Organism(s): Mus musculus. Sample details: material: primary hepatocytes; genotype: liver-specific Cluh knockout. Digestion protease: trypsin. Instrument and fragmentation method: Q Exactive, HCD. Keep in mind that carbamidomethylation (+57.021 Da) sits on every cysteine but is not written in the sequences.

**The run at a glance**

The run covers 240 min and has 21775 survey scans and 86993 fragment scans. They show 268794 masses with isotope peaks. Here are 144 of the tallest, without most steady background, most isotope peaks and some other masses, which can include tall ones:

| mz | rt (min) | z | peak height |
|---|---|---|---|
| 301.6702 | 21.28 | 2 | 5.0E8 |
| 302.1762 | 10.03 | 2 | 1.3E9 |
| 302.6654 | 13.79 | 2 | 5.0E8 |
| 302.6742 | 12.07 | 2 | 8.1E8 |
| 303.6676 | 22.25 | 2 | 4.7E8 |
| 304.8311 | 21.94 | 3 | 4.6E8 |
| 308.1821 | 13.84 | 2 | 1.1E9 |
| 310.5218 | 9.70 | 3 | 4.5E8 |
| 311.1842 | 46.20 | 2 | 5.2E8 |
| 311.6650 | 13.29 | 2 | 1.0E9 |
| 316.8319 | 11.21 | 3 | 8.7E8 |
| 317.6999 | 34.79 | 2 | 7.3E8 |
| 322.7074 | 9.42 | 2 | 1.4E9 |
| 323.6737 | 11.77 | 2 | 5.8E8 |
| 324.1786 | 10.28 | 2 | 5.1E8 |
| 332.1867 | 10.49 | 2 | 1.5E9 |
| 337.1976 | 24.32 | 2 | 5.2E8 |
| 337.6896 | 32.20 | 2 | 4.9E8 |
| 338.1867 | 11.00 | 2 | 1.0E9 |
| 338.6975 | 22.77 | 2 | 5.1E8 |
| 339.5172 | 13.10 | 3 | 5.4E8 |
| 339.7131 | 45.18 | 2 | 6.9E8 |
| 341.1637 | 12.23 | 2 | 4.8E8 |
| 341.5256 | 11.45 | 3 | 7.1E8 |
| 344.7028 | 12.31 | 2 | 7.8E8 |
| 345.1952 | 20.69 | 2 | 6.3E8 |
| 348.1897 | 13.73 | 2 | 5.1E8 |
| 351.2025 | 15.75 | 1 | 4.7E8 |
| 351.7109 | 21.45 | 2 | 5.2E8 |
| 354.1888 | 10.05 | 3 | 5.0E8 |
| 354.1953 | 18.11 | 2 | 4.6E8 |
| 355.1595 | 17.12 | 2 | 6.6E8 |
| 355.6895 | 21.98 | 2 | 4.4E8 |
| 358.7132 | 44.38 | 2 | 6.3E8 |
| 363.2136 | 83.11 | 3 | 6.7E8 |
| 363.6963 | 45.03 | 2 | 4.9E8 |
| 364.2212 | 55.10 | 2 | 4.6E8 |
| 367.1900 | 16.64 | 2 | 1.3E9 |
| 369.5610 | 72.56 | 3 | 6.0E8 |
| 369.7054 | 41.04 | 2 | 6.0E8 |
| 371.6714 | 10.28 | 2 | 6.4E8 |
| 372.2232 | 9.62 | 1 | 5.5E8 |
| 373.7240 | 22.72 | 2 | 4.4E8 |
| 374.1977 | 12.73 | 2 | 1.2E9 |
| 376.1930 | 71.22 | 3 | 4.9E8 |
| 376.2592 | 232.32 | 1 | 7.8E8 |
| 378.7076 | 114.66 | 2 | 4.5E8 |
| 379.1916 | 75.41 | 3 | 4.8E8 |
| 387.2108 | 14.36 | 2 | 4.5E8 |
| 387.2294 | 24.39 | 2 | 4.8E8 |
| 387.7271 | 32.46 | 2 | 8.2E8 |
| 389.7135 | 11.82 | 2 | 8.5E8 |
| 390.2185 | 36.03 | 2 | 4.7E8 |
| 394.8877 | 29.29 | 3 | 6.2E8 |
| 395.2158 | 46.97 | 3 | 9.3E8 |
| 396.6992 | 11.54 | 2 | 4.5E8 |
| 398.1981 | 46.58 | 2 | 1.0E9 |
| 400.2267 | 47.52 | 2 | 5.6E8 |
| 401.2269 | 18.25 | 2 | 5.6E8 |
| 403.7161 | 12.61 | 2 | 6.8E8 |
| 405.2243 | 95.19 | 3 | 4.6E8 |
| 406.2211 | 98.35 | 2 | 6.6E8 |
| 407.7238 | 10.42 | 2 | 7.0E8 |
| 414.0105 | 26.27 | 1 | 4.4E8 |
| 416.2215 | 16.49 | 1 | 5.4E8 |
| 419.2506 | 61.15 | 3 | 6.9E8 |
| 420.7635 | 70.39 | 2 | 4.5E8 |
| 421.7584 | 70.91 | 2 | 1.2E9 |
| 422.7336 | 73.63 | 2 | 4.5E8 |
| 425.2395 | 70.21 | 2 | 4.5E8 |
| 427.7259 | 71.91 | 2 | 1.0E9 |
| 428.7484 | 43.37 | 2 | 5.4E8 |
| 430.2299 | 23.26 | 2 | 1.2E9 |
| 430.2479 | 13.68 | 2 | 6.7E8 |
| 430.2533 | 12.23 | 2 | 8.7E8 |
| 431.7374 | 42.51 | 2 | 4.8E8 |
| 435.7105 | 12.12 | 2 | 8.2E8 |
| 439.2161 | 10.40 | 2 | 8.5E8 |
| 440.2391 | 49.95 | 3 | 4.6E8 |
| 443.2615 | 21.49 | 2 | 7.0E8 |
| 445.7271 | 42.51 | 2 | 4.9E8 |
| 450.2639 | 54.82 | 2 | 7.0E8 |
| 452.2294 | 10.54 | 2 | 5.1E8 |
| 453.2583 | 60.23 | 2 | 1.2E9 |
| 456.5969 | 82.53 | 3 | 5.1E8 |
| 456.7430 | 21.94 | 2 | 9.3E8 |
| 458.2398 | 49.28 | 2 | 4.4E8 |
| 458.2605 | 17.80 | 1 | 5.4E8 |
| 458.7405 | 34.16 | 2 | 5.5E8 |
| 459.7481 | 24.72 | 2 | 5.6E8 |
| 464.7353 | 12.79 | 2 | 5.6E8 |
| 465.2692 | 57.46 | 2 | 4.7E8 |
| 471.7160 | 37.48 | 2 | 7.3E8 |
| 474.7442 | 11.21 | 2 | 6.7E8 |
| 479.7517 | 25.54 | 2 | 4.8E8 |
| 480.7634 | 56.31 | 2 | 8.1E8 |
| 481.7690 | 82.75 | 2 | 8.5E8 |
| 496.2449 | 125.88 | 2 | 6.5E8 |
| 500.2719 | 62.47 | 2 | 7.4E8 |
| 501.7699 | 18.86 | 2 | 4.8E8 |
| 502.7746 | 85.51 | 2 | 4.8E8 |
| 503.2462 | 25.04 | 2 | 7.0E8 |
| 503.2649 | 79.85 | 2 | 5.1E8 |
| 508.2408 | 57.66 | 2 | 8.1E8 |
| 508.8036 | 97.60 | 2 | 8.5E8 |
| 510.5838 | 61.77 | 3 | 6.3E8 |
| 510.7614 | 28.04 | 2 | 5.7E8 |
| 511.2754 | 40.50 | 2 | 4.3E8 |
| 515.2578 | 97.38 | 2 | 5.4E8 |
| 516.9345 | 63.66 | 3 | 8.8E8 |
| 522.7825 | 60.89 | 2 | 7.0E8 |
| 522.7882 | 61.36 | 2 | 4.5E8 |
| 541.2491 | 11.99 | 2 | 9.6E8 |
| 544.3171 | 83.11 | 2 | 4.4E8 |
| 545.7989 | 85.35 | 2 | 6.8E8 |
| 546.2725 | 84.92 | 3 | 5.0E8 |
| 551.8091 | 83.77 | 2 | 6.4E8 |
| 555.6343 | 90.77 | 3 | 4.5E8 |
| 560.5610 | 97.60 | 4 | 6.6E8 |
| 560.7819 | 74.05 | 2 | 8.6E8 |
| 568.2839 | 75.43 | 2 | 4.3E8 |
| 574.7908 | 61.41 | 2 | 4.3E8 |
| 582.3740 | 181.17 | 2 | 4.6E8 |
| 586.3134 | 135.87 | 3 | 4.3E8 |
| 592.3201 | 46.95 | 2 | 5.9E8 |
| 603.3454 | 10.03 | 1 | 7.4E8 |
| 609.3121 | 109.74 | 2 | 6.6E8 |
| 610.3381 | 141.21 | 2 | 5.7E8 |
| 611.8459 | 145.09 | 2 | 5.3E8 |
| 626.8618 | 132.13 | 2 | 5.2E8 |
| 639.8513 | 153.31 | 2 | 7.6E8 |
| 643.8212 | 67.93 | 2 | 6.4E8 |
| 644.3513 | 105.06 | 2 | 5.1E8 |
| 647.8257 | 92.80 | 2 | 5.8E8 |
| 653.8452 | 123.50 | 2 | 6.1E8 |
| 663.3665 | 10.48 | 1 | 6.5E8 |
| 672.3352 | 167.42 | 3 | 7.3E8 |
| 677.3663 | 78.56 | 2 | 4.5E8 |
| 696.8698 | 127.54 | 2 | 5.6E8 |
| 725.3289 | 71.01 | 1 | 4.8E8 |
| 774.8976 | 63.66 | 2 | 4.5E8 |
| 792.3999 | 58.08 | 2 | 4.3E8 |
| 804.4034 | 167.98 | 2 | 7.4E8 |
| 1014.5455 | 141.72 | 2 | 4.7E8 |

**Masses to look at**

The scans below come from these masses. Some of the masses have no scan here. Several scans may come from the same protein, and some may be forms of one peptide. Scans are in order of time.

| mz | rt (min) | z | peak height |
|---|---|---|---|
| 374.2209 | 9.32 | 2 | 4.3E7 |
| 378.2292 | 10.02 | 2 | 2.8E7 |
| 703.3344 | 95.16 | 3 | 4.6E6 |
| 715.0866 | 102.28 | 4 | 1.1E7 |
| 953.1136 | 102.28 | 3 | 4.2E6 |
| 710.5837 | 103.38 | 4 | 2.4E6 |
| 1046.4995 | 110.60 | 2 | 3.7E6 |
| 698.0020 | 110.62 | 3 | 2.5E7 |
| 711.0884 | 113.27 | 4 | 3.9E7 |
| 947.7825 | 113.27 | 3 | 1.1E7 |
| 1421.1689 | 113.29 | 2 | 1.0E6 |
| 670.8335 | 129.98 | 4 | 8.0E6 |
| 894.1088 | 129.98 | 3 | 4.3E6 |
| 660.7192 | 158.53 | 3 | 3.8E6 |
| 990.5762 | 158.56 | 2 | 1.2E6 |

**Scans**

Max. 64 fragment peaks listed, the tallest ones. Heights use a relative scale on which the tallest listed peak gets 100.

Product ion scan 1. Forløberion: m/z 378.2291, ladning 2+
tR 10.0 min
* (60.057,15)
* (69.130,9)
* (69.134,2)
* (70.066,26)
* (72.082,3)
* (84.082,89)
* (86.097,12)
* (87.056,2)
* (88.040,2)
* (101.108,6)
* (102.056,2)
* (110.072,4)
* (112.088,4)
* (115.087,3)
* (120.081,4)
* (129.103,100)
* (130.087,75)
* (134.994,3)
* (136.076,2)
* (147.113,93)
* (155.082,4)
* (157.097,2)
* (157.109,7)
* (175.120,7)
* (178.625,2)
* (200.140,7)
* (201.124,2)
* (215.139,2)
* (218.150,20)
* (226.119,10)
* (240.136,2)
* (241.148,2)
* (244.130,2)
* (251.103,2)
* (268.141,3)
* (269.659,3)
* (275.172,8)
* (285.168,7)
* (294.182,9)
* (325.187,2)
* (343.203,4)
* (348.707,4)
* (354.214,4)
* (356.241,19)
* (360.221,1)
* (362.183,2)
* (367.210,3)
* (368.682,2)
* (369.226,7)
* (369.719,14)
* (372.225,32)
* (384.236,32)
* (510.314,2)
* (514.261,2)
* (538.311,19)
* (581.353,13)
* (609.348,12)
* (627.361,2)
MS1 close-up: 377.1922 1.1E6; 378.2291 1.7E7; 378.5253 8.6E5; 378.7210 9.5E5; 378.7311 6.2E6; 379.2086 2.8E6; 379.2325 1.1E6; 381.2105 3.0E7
Candidate: RQVPGAK 99%
Labelled peaks: {"immonium P": 70.066, "immonium V": 72.082, "immonium K-NH3": 84.082, "immonium K": 101.108, "immonium R-NH3": 112.088, "y1-H2O": 129.103, "y1-NH3": 130.087, "y1": 147.113, "int. PG": 155.082, "y2-H2O": 200.140, "y2-NH3": 201.124, "y2": 218.150, "int. PGA": 226.119, "b4²⁺": 241.148, "b2-NH3": 268.141, "b5²⁺": 269.659, "y3": 275.172, "b2": 285.168, "int. QVP": 325.187, "y4-H2O": 354.214, "a3": 356.241, "b3-NH3": 367.210, "p-H2O²⁺": 369.226, "p-NH3²⁺": 369.719, "y4": 372.225, "b3": 384.236, "a5": 510.314, "b5": 538.311, "a6": 581.353, "b6": 609.348}

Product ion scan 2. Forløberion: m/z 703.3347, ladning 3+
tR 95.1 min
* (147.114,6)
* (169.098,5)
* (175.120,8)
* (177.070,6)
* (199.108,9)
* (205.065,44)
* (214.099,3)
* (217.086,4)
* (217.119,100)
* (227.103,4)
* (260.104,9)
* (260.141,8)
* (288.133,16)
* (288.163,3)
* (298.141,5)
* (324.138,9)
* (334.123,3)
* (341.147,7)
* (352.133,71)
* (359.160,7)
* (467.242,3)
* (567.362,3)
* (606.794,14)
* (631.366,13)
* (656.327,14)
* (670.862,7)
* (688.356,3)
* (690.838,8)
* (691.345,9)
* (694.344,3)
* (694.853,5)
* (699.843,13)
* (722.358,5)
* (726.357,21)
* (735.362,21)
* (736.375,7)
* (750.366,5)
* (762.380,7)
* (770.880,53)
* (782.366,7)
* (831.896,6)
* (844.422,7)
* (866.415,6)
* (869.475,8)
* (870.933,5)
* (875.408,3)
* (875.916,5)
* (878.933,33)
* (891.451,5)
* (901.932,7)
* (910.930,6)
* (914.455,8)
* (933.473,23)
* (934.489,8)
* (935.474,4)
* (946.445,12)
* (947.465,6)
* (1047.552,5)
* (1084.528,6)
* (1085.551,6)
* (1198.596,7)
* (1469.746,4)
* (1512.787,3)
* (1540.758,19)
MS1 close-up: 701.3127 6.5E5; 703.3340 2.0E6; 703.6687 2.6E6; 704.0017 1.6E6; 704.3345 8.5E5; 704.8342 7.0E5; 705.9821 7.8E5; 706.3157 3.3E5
Candidate: M(+15.99)GFPEAASSFRTHQVSAAPT 90%
Labelled peaks: {"int. AP": 169.098, "a2": 177.070, "y2-H2O": 199.108, "b2": 205.065, "y2": 217.119, "int. PE": 227.103, "int. PEA": 298.141, "a3": 324.138, "b3-H2O": 334.123, "b3": 352.133, "int. EAAS": 359.160, "y7-NH3": 656.327, "y13²⁺": 694.853, "b14²⁺": 782.366, "b15²⁺": 831.896, "b16²⁺": 875.408, "b16²⁺ M+1": 875.916, "y17²⁺": 878.933, "b17-H2O²⁺": 901.932, "b17²⁺": 910.930, "b18²⁺": 946.445}

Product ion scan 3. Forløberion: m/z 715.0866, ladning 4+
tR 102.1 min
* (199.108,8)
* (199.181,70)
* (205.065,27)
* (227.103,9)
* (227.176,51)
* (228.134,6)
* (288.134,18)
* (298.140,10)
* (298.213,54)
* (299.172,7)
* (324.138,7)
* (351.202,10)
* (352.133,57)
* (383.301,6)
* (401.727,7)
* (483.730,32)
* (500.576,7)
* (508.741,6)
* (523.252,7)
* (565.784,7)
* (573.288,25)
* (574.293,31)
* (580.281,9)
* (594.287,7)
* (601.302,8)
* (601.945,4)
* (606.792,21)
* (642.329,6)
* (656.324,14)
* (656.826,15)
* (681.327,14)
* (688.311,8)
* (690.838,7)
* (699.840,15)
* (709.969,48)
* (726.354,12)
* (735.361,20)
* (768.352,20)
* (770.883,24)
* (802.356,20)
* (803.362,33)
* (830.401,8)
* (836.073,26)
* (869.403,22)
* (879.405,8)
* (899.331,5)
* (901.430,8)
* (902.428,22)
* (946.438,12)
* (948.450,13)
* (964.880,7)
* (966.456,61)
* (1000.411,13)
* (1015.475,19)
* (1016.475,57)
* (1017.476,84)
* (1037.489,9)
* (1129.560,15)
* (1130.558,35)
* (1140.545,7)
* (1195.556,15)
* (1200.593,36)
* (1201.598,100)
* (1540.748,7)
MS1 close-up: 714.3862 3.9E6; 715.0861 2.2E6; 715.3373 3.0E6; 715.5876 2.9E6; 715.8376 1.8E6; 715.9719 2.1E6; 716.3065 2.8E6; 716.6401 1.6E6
Against scan 2, this peptide measures about 749.34 Da heavier. Recurring here: scan 2's b2, b3 and b18²⁺. Moved by the same mass: that scan's y2 to 966.456 (y10 here).
Candidate: M(+15.99)GFPEAASSFRTHQVSAAPTSSAGDGFK 90%
Labelled peaks: {"b2": 205.065, "b3-CH4SO": 288.134, "int. PEA": 298.140, "a3": 324.138, "y3": 351.202, "b3": 352.133, "y10²⁺": 483.730, "y5": 523.252, "y6": 594.287, "y7": 681.327, "y8": 768.352, "y25³⁺": 836.073, "y9": 869.403, "b18²⁺": 946.438, "y10-H2O": 948.450, "y10": 966.456, "y20-NH3²⁺": 1017.476, "y11": 1037.489, "y23²⁺": 1140.545, "y13": 1195.556}

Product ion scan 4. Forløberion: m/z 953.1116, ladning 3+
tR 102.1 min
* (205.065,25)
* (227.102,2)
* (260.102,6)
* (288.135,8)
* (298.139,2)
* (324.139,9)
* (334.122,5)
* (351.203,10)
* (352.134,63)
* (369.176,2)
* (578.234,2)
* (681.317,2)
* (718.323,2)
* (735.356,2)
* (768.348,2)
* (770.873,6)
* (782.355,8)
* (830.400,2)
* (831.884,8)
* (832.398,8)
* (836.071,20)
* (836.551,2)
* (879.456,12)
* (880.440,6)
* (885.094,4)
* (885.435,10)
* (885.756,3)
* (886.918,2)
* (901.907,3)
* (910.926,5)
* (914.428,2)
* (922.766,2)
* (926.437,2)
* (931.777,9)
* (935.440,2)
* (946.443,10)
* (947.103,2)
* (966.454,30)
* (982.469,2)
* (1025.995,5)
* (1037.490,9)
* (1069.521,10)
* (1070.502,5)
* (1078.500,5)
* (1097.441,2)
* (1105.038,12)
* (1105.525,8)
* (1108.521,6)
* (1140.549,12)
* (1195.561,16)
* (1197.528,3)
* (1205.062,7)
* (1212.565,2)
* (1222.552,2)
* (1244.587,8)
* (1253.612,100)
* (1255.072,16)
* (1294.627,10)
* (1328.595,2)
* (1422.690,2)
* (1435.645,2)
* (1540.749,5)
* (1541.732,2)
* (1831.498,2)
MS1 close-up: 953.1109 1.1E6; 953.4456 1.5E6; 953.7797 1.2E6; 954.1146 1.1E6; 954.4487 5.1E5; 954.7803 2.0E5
Same neutral mass as scan 3, in a different charge state and at about the same time. The peaks in common include that scan's y3, y7, y8, y10, y11, y13, y23²⁺ and y25³⁺.
Candidate: M(+15.99)GFPEAASSFRTHQVSAAPTSSAGDGFK 99%
Labelled peaks: {"b2": 205.065, "int. PE": 227.102, "b3-CH4SO": 288.135, "int. PEA": 298.139, "a3": 324.139, "b3-H2O": 334.122, "y3": 351.203, "b3": 352.134, "int. PEAA": 369.176, "b5": 578.234, "y7": 681.317, "b13²⁺": 718.323, "y8": 768.348, "b14²⁺": 782.355, "b15²⁺": 831.884, "y25³⁺": 836.071, "y26³⁺": 885.094, "y26³⁺ M+1": 885.435, "b17-H2O²⁺": 901.907, "b17²⁺": 910.926, "p-CH4SO³⁺": 931.777, "b18²⁺": 946.443, "p-H2O³⁺": 947.103, "y10": 966.454, "y20²⁺": 1025.995, "y11": 1037.490, "y21²⁺": 1069.521, "y22²⁺": 1105.038, "y12": 1108.521, "y23²⁺": 1140.549, "y13": 1195.561, "b11": 1197.528, "y24²⁺": 1205.062, "y25-H2O²⁺": 1244.587, "y25²⁺": 1253.612, "y14": 1294.627, "y15": 1422.690, "b13": 1435.645, "y16-H2O": 1541.732}

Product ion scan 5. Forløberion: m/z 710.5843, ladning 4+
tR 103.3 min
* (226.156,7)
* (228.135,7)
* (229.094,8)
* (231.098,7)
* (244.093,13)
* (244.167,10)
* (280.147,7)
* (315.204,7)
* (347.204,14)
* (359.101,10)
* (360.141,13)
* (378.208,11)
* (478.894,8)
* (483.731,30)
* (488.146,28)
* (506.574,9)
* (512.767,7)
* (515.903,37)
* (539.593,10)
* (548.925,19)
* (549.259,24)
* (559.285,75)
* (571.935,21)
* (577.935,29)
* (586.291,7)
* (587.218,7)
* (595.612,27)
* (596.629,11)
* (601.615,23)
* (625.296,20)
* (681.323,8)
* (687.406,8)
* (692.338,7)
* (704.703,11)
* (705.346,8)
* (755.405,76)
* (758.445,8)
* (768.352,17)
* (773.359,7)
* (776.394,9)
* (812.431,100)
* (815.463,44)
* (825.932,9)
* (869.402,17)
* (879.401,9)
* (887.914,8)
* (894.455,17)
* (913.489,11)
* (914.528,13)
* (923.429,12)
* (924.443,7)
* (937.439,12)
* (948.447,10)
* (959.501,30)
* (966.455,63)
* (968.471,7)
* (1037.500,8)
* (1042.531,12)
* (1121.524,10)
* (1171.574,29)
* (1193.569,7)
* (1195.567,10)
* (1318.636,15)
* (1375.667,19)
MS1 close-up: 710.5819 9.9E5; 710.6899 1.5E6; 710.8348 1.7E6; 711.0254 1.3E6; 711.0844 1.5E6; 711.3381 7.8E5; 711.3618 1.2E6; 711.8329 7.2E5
Candidate: M(+15.99)GFPEAAS(-18.01)SFRTHQVSAAPTSSAGDGFK 10%; M(+15.99)GFPEAASS(-18.01)FRTHQVSAAPTSSAGDGFK 10%; M(+15.99)GFPEAASSFRT(-18.01)HQVSAAPTSSAGDGFK 10%; M(+15.99)GFPE(-18.01)AASSFRTHQVSAAPTSSAGDGFK 5%
Labelled peaks (best match): {"int. AGD": 244.093, "y10²⁺": 483.731, "b14³⁺": 515.903, "b15³⁺": 548.925, "b15³⁺ M+1": 549.259, "b16³⁺": 577.935, "b17³⁺": 601.615, "b18³⁺": 625.296, "y7": 681.323, "y8": 768.352, "y9": 869.402, "b18²⁺": 937.439, "y10-H2O": 948.447, "y10": 966.455, "y11": 1037.500, "y13": 1195.567}

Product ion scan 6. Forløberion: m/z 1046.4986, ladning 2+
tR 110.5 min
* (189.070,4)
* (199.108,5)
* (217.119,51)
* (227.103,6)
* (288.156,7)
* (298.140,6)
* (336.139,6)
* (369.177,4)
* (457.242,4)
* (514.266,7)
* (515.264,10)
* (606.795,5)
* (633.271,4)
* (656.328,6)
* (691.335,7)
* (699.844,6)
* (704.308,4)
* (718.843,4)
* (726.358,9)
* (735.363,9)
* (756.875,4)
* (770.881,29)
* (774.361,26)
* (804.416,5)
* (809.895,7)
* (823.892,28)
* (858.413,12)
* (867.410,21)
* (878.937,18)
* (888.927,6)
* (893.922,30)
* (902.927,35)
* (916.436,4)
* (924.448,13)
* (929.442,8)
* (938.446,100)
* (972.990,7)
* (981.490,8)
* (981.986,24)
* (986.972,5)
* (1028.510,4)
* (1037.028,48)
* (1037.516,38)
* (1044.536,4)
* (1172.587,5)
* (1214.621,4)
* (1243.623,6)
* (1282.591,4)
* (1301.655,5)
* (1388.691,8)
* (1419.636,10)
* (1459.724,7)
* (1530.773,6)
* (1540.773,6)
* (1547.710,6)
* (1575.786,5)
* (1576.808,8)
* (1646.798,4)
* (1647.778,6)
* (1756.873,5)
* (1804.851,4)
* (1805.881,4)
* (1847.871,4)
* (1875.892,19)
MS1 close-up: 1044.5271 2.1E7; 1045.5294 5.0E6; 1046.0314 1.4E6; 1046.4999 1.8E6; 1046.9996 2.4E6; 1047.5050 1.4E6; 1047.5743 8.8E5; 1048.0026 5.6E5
Compared with scan 2, the neutral mass is about 16.00 Da lighter. Shared peaks include scan 2's y2 and y17²⁺. Moved by the same mass, divided by the ion's charge: that scan's b2 to 189.070, b3 to 336.139, b14²⁺ to 774.361, b15²⁺ to 823.892, b16²⁺ to 867.410.
Candidate: MGFPEAASSFRTHQVSAAPT 99%
Labelled peaks: {"b2": 189.070, "y2-H2O": 199.108, "y2": 217.119, "int. PE": 227.103, "y3": 288.156, "int. PEA": 298.140, "b3": 336.139, "int. PEAA": 369.177, "b6": 633.271, "y7-NH3": 656.328, "b7": 704.308, "y15-H2O²⁺": 756.875, "b14²⁺": 774.361, "b15²⁺": 823.892, "b16-H2O²⁺": 858.413, "b16²⁺": 867.410, "y17²⁺": 878.937, "b17-H2O²⁺": 893.922, "b17²⁺": 902.927, "b18-H2O²⁺": 929.442, "b18²⁺": 938.446, "b19²⁺": 986.972, "y11": 1214.621, "b12": 1282.591, "y12": 1301.655, "y13": 1388.691, "b13": 1419.636, "y14": 1459.724, "y15": 1530.773, "b14": 1547.710, "b15": 1646.798, "y17": 1756.873, "b17": 1804.851, "b18": 1875.892}

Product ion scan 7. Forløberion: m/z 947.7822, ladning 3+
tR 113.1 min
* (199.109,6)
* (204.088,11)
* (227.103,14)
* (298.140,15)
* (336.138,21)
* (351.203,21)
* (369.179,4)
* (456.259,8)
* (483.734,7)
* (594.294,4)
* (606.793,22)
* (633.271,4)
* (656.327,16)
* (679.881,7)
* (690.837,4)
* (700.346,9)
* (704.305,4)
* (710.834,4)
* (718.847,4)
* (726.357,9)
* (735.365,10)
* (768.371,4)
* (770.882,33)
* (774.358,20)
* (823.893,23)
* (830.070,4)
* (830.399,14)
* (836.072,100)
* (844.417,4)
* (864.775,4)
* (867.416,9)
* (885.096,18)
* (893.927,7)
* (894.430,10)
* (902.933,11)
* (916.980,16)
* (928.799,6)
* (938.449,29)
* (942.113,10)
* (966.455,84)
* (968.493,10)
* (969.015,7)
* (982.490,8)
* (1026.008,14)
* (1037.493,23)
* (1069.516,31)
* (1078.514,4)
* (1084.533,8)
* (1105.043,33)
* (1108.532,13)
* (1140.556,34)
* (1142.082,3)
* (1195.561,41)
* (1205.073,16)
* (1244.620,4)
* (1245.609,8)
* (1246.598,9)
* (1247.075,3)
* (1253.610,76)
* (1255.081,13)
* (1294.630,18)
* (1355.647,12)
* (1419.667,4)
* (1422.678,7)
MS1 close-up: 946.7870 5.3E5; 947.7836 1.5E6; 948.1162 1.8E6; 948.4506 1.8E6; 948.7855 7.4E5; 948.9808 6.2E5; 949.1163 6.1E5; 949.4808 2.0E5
Relative to scan 4, this peptide measures about 15.99 Da lighter. The peaks in common include that scan's y20²⁺, y21²⁺, y22²⁺, y23²⁺, y24²⁺, y25²⁺, y25³⁺ and y26³⁺. Moved by the same mass, divided by the ion's charge: that scan's b3 to 336.138, b13 to 1419.667, b14²⁺ to 774.358, b15²⁺ to 823.893, b17²⁺ to 902.933.
Candidate: MGFPEAASSFRTHQVSAAPTSSAGDGFK 99%
Labelled peaks: {"int. PT": 199.109, "int. PE": 227.103, "int. PEA": 298.140, "b3": 336.138, "y3": 351.203, "int. PEAA": 369.179, "y10²⁺": 483.734, "y6": 594.294, "b6": 633.271, "b7": 704.305, "b14²⁺": 774.358, "b15²⁺": 823.893, "y25³⁺": 836.072, "b16²⁺": 867.416, "y26³⁺": 885.096, "b17-H2O²⁺": 893.927, "b17-NH3²⁺": 894.430, "b17²⁺": 902.933, "b18²⁺": 938.449, "p-NH3³⁺": 942.113, "y10": 966.455, "y19²⁺": 982.490, "y20²⁺": 1026.008, "y11": 1037.493, "y21²⁺": 1069.516, "y22²⁺": 1105.043, "y12": 1108.532, "y23²⁺": 1140.556, "y13": 1195.561, "y24²⁺": 1205.073, "y25-H2O²⁺": 1244.620, "y25²⁺": 1253.610, "y14": 1294.630, "y27²⁺": 1355.647, "b13": 1419.667, "y15": 1422.678}

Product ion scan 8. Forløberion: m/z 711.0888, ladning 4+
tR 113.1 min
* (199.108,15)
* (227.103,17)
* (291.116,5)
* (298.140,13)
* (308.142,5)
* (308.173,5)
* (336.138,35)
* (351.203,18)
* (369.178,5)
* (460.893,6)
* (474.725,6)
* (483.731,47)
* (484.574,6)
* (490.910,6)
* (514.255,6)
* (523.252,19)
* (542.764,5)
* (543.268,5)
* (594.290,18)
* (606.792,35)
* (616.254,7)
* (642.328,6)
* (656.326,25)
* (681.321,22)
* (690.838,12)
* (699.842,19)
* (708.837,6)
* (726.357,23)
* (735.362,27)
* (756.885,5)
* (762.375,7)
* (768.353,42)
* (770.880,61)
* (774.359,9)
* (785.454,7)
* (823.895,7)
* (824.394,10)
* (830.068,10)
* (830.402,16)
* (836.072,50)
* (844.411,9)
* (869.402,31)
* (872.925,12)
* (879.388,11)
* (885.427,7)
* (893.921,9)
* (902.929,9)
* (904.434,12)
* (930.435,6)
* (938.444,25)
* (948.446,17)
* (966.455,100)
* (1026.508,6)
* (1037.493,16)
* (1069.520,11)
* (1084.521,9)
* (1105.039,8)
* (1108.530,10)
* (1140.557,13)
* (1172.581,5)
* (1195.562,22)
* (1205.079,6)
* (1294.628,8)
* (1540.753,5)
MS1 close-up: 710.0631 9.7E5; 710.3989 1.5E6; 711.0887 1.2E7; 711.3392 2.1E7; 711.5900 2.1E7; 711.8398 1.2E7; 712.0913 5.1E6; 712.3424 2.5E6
The same neutral mass as scan 7, at another charge and at about the same time. Shared peaks include that scan's y12, y13, y14, y21²⁺, y22²⁺, y23²⁺, y24²⁺ and y25³⁺.
Candidate: MGFPEAASSFRTHQVSAAPTSSAGDGFK 99%
Labelled peaks: {"int. PT": 199.108, "int. PE": 227.103, "int. PEA": 298.140, "a3": 308.142, "b3": 336.138, "y3": 351.203, "int. PEAA": 369.178, "y10-H2O²⁺": 474.725, "y10²⁺": 483.731, "y5": 523.252, "y6": 594.290, "y7": 681.321, "y8": 768.353, "b14²⁺": 774.359, "b15²⁺": 823.895, "b15²⁺ M+1": 824.394, "y25³⁺": 836.072, "y9": 869.402, "b17-H2O²⁺": 893.921, "b17²⁺": 902.929, "b18²⁺": 938.444, "y10-H2O": 948.446, "y10": 966.455, "y11": 1037.493, "y21²⁺": 1069.520, "y22²⁺": 1105.039, "y12": 1108.530, "y23²⁺": 1140.557, "y13": 1195.562, "y24²⁺": 1205.079, "y14": 1294.628}

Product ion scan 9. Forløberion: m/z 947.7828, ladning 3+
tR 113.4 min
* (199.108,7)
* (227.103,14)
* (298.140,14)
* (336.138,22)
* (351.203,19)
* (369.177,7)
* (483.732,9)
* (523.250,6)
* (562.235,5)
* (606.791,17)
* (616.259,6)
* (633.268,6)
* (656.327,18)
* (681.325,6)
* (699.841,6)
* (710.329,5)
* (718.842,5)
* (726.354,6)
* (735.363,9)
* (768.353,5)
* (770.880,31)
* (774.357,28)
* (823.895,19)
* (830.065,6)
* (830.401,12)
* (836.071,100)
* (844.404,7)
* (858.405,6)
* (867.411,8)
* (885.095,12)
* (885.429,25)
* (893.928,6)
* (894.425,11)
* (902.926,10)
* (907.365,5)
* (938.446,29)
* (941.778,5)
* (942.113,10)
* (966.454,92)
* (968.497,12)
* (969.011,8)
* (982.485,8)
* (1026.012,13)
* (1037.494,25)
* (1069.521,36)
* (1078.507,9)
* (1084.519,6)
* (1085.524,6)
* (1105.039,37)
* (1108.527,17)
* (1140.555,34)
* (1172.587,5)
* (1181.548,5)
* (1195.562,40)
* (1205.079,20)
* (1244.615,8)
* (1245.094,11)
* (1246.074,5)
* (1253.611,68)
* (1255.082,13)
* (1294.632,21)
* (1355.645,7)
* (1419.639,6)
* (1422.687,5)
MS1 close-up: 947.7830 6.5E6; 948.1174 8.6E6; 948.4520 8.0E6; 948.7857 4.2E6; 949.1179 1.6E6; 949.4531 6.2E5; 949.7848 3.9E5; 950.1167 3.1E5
The same neutral mass as scan 8, in a different charge state and at about the same time. Shared peaks include that scan's y12, y13, y14, y21²⁺, y22²⁺, y23²⁺, y24²⁺ and y25³⁺.
Candidate: MGFPEAASSFRTHQVSAAPTSSAGDGFK 99%
Labelled peaks: {"int. PT": 199.108, "int. PE": 227.103, "int. PEA": 298.140, "b3": 336.138, "y3": 351.203, "int. PEAA": 369.177, "y10²⁺": 483.732, "y5": 523.250, "b5": 562.235, "b6": 633.268, "y7": 681.325, "b13²⁺": 710.329, "y8": 768.353, "b14²⁺": 774.357, "b15²⁺": 823.895, "y25³⁺": 836.071, "b16-H2O²⁺": 858.405, "b16²⁺": 867.411, "y26³⁺": 885.095, "y26³⁺ M+1": 885.429, "b17-H2O²⁺": 893.928, "b17-H2O²⁺ M+1": 894.425, "b17²⁺": 902.926, "b18²⁺": 938.446, "p-H2O³⁺": 941.778, "p-NH3³⁺": 942.113, "y10": 966.454, "y19²⁺": 982.485, "y20²⁺": 1026.012, "y11": 1037.494, "y21²⁺": 1069.521, "y22²⁺": 1105.039, "y12": 1108.527, "y23²⁺": 1140.555, "b11": 1181.548, "y13": 1195.562, "y24²⁺": 1205.079, "y25-NH3²⁺": 1245.094, "b25²⁺": 1246.074, "y25²⁺": 1253.611, "y14": 1294.632, "y27²⁺": 1355.645, "b13": 1419.639, "y15": 1422.687}

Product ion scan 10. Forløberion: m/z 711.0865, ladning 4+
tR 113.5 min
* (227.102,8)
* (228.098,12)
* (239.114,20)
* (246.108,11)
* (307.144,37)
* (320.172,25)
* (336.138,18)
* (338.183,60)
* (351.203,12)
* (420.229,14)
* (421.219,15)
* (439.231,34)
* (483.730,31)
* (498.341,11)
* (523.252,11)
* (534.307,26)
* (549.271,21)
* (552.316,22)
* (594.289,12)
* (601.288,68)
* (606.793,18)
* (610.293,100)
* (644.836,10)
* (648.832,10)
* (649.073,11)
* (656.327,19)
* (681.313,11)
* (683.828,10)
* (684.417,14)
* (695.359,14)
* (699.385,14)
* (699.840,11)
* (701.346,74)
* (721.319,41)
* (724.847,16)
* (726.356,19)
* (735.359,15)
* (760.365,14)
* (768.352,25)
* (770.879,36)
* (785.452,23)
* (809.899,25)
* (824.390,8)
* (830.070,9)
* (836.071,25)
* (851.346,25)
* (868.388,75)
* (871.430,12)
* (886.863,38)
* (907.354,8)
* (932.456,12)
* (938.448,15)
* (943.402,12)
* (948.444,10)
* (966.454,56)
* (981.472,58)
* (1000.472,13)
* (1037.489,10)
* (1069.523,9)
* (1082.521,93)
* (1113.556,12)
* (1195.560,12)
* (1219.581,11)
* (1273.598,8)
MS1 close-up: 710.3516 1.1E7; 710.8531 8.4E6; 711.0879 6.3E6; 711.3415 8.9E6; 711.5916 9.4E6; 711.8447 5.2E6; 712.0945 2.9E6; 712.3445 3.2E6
The same neutral mass as scan 7, at another charge and at about the same time. Recurring here: scan 7's y3, y6, y10, y10²⁺, y11, y13, y21²⁺ and y25³⁺.
Candidate: MGFPEAASSFRTHQVSAAPTSSAGDGFK 90%
Labelled peaks: {"b3": 336.138, "y3": 351.203, "y10²⁺": 483.730, "y5": 523.252, "y6": 594.289, "y8": 768.352, "y25³⁺": 836.071, "b18²⁺": 938.448, "y10-H2O": 948.444, "y10": 966.454, "y11": 1037.489, "y21²⁺": 1069.523, "y13": 1195.560}
Further peaks fit a co-eluting peptide: SLHTLFGDELCK/2 at m/z 710.35, with y2 307.144, b3 338.183, y3 420.229, b4 439.231, y4 549.271, b5 552.316, b6 699.385, y6 721.319, y7 868.388, b8 871.430, y8 981.472, b9 1000.472, y9 1082.521, b10 1113.556, y10 1219.581, b11 1273.598

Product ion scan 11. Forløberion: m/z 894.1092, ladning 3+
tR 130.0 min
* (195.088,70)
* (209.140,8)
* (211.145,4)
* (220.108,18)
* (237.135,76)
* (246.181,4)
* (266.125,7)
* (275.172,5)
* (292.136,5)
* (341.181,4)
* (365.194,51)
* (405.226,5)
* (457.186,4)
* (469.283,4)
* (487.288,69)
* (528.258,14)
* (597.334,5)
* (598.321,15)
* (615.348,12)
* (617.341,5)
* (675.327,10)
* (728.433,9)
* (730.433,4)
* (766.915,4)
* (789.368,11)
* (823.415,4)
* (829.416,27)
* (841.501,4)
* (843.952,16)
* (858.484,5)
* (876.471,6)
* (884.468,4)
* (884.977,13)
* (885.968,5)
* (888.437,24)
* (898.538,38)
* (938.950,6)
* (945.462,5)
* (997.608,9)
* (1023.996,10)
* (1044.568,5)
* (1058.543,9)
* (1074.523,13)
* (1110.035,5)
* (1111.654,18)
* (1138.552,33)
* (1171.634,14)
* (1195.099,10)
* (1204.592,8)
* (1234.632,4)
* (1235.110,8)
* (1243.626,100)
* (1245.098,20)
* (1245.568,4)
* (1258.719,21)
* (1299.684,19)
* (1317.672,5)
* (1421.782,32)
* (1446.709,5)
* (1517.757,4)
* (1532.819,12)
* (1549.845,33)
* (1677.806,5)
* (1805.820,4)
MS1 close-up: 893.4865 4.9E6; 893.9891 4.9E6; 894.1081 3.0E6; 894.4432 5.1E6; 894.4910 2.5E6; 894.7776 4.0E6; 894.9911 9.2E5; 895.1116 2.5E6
Candidate: GHPLGATGLAQCAELCWQLRGEAGK 99%
Labelled peaks: {"b2": 195.088, "y3": 275.172, "b3": 292.136, "b4": 405.226, "y6": 617.341, "y7": 730.433, "y23³⁺": 829.416, "y8": 858.484, "p-NH3³⁺": 888.437, "y16²⁺": 938.950, "y18²⁺": 1023.996, "y9": 1044.568, "y19²⁺": 1074.523, "y20²⁺": 1110.035, "y21²⁺": 1138.552, "y22²⁺": 1195.099, "y10": 1204.592, "y23-H2O²⁺": 1234.632, "y23-NH3²⁺": 1235.110, "y23²⁺": 1243.626, "y11-H2O": 1299.684, "y11": 1317.672, "y12": 1446.709, "y13": 1517.757, "y14": 1677.806, "y15": 1805.820}

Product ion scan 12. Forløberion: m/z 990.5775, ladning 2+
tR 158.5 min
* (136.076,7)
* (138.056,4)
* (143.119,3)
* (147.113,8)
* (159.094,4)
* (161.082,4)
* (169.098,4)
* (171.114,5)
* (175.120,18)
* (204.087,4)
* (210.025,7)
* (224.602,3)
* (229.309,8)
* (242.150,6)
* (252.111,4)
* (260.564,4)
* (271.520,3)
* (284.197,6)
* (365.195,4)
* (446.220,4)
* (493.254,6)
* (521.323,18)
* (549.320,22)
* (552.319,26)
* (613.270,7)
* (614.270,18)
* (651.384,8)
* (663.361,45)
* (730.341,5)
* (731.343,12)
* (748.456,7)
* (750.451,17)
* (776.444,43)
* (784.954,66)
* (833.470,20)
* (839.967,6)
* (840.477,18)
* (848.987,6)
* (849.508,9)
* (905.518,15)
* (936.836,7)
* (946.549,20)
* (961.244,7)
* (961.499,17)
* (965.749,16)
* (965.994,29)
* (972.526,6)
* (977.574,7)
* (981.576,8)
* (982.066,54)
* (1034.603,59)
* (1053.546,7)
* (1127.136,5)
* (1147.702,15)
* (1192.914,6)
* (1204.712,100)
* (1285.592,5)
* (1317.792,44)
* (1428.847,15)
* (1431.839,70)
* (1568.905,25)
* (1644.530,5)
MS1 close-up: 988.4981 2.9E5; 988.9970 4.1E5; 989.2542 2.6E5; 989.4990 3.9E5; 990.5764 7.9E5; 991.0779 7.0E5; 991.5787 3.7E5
Candidate: VALQHNLGLGGAVVVTLYR 99%
Labelled peaks: {"immonium Y": 136.076, "a2": 143.119, "b2": 171.114, "y1": 175.120, "int. LQ": 242.150, "int. HN": 252.111, "b3": 284.197, "int. HNL": 365.195, "int. LQHN": 493.254, "a5": 521.323, "b5": 549.320, "y4": 552.319, "y5": 651.384, "b6": 663.361, "a7": 748.456, "y6": 750.451, "b7": 776.444, "y15²⁺": 784.954, "b8": 833.470, "y16-H2O²⁺": 839.967, "y16-NH3²⁺": 840.477, "y16²⁺": 848.987, "y7": 849.508, "y17²⁺": 905.518, "b9": 946.549, "y9": 977.574, "p-H2O²⁺": 981.576, "p-NH3²⁺": 982.066, "y10": 1034.603, "y11": 1147.702, "y12": 1204.712, "y13": 1317.792, "b15": 1428.847, "y14": 1431.839, "y15": 1568.905}

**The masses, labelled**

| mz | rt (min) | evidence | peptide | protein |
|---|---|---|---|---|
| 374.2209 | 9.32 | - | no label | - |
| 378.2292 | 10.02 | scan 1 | RQVPGAK | Scp2 |
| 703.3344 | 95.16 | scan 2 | M(+15.99)GFPEAASSFRTHQVSAAPT | Scp2 |
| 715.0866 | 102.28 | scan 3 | M(+15.99)GFPEAASSFRTHQVSAAPTSSAGDGFK | Scp2 |
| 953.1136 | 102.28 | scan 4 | M(+15.99)GFPEAASSFRTHQVSAAPTSSAGDGFK | Scp2 |
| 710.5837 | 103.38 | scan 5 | M(+15.99)GFPEAAS(-18.01)SFRTHQVSAAPTSSAGDGFK (only a guess) | Scp2, if the peptide is right |
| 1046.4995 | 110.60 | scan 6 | MGFPEAASSFRTHQVSAAPT | Scp2 |
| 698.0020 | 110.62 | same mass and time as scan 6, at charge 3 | MGFPEAASSFRTHQVSAAPT | Scp2 |
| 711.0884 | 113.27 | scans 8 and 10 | MGFPEAASSFRTHQVSAAPTSSAGDGFK | Scp2 |
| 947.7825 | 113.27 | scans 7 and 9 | MGFPEAASSFRTHQVSAAPTSSAGDGFK | Scp2 |
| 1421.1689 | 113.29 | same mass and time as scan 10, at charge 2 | MGFPEAASSFRTHQVSAAPTSSAGDGFK | Scp2 |
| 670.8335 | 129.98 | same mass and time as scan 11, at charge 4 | GHPLGATGLAQCAELCWQLRGEAGK | Scp2 |
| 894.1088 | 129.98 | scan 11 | GHPLGATGLAQCAELCWQLRGEAGK | Scp2 |
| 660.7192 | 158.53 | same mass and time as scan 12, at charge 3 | VALQHNLGLGGAVVVTLYR | Scp2 |
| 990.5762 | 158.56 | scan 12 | VALQHNLGLGGAVVVTLYR | Scp2 |

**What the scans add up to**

- Scans 1, 2, 3, 4, 6, 7, 8, 9, 10, 11 and 12: 5 peptides of Sterol carrier protein 2 (Scp2, P32020). These scans cover residues 354-432 of its 547 residues. Scan 5 may belong here too.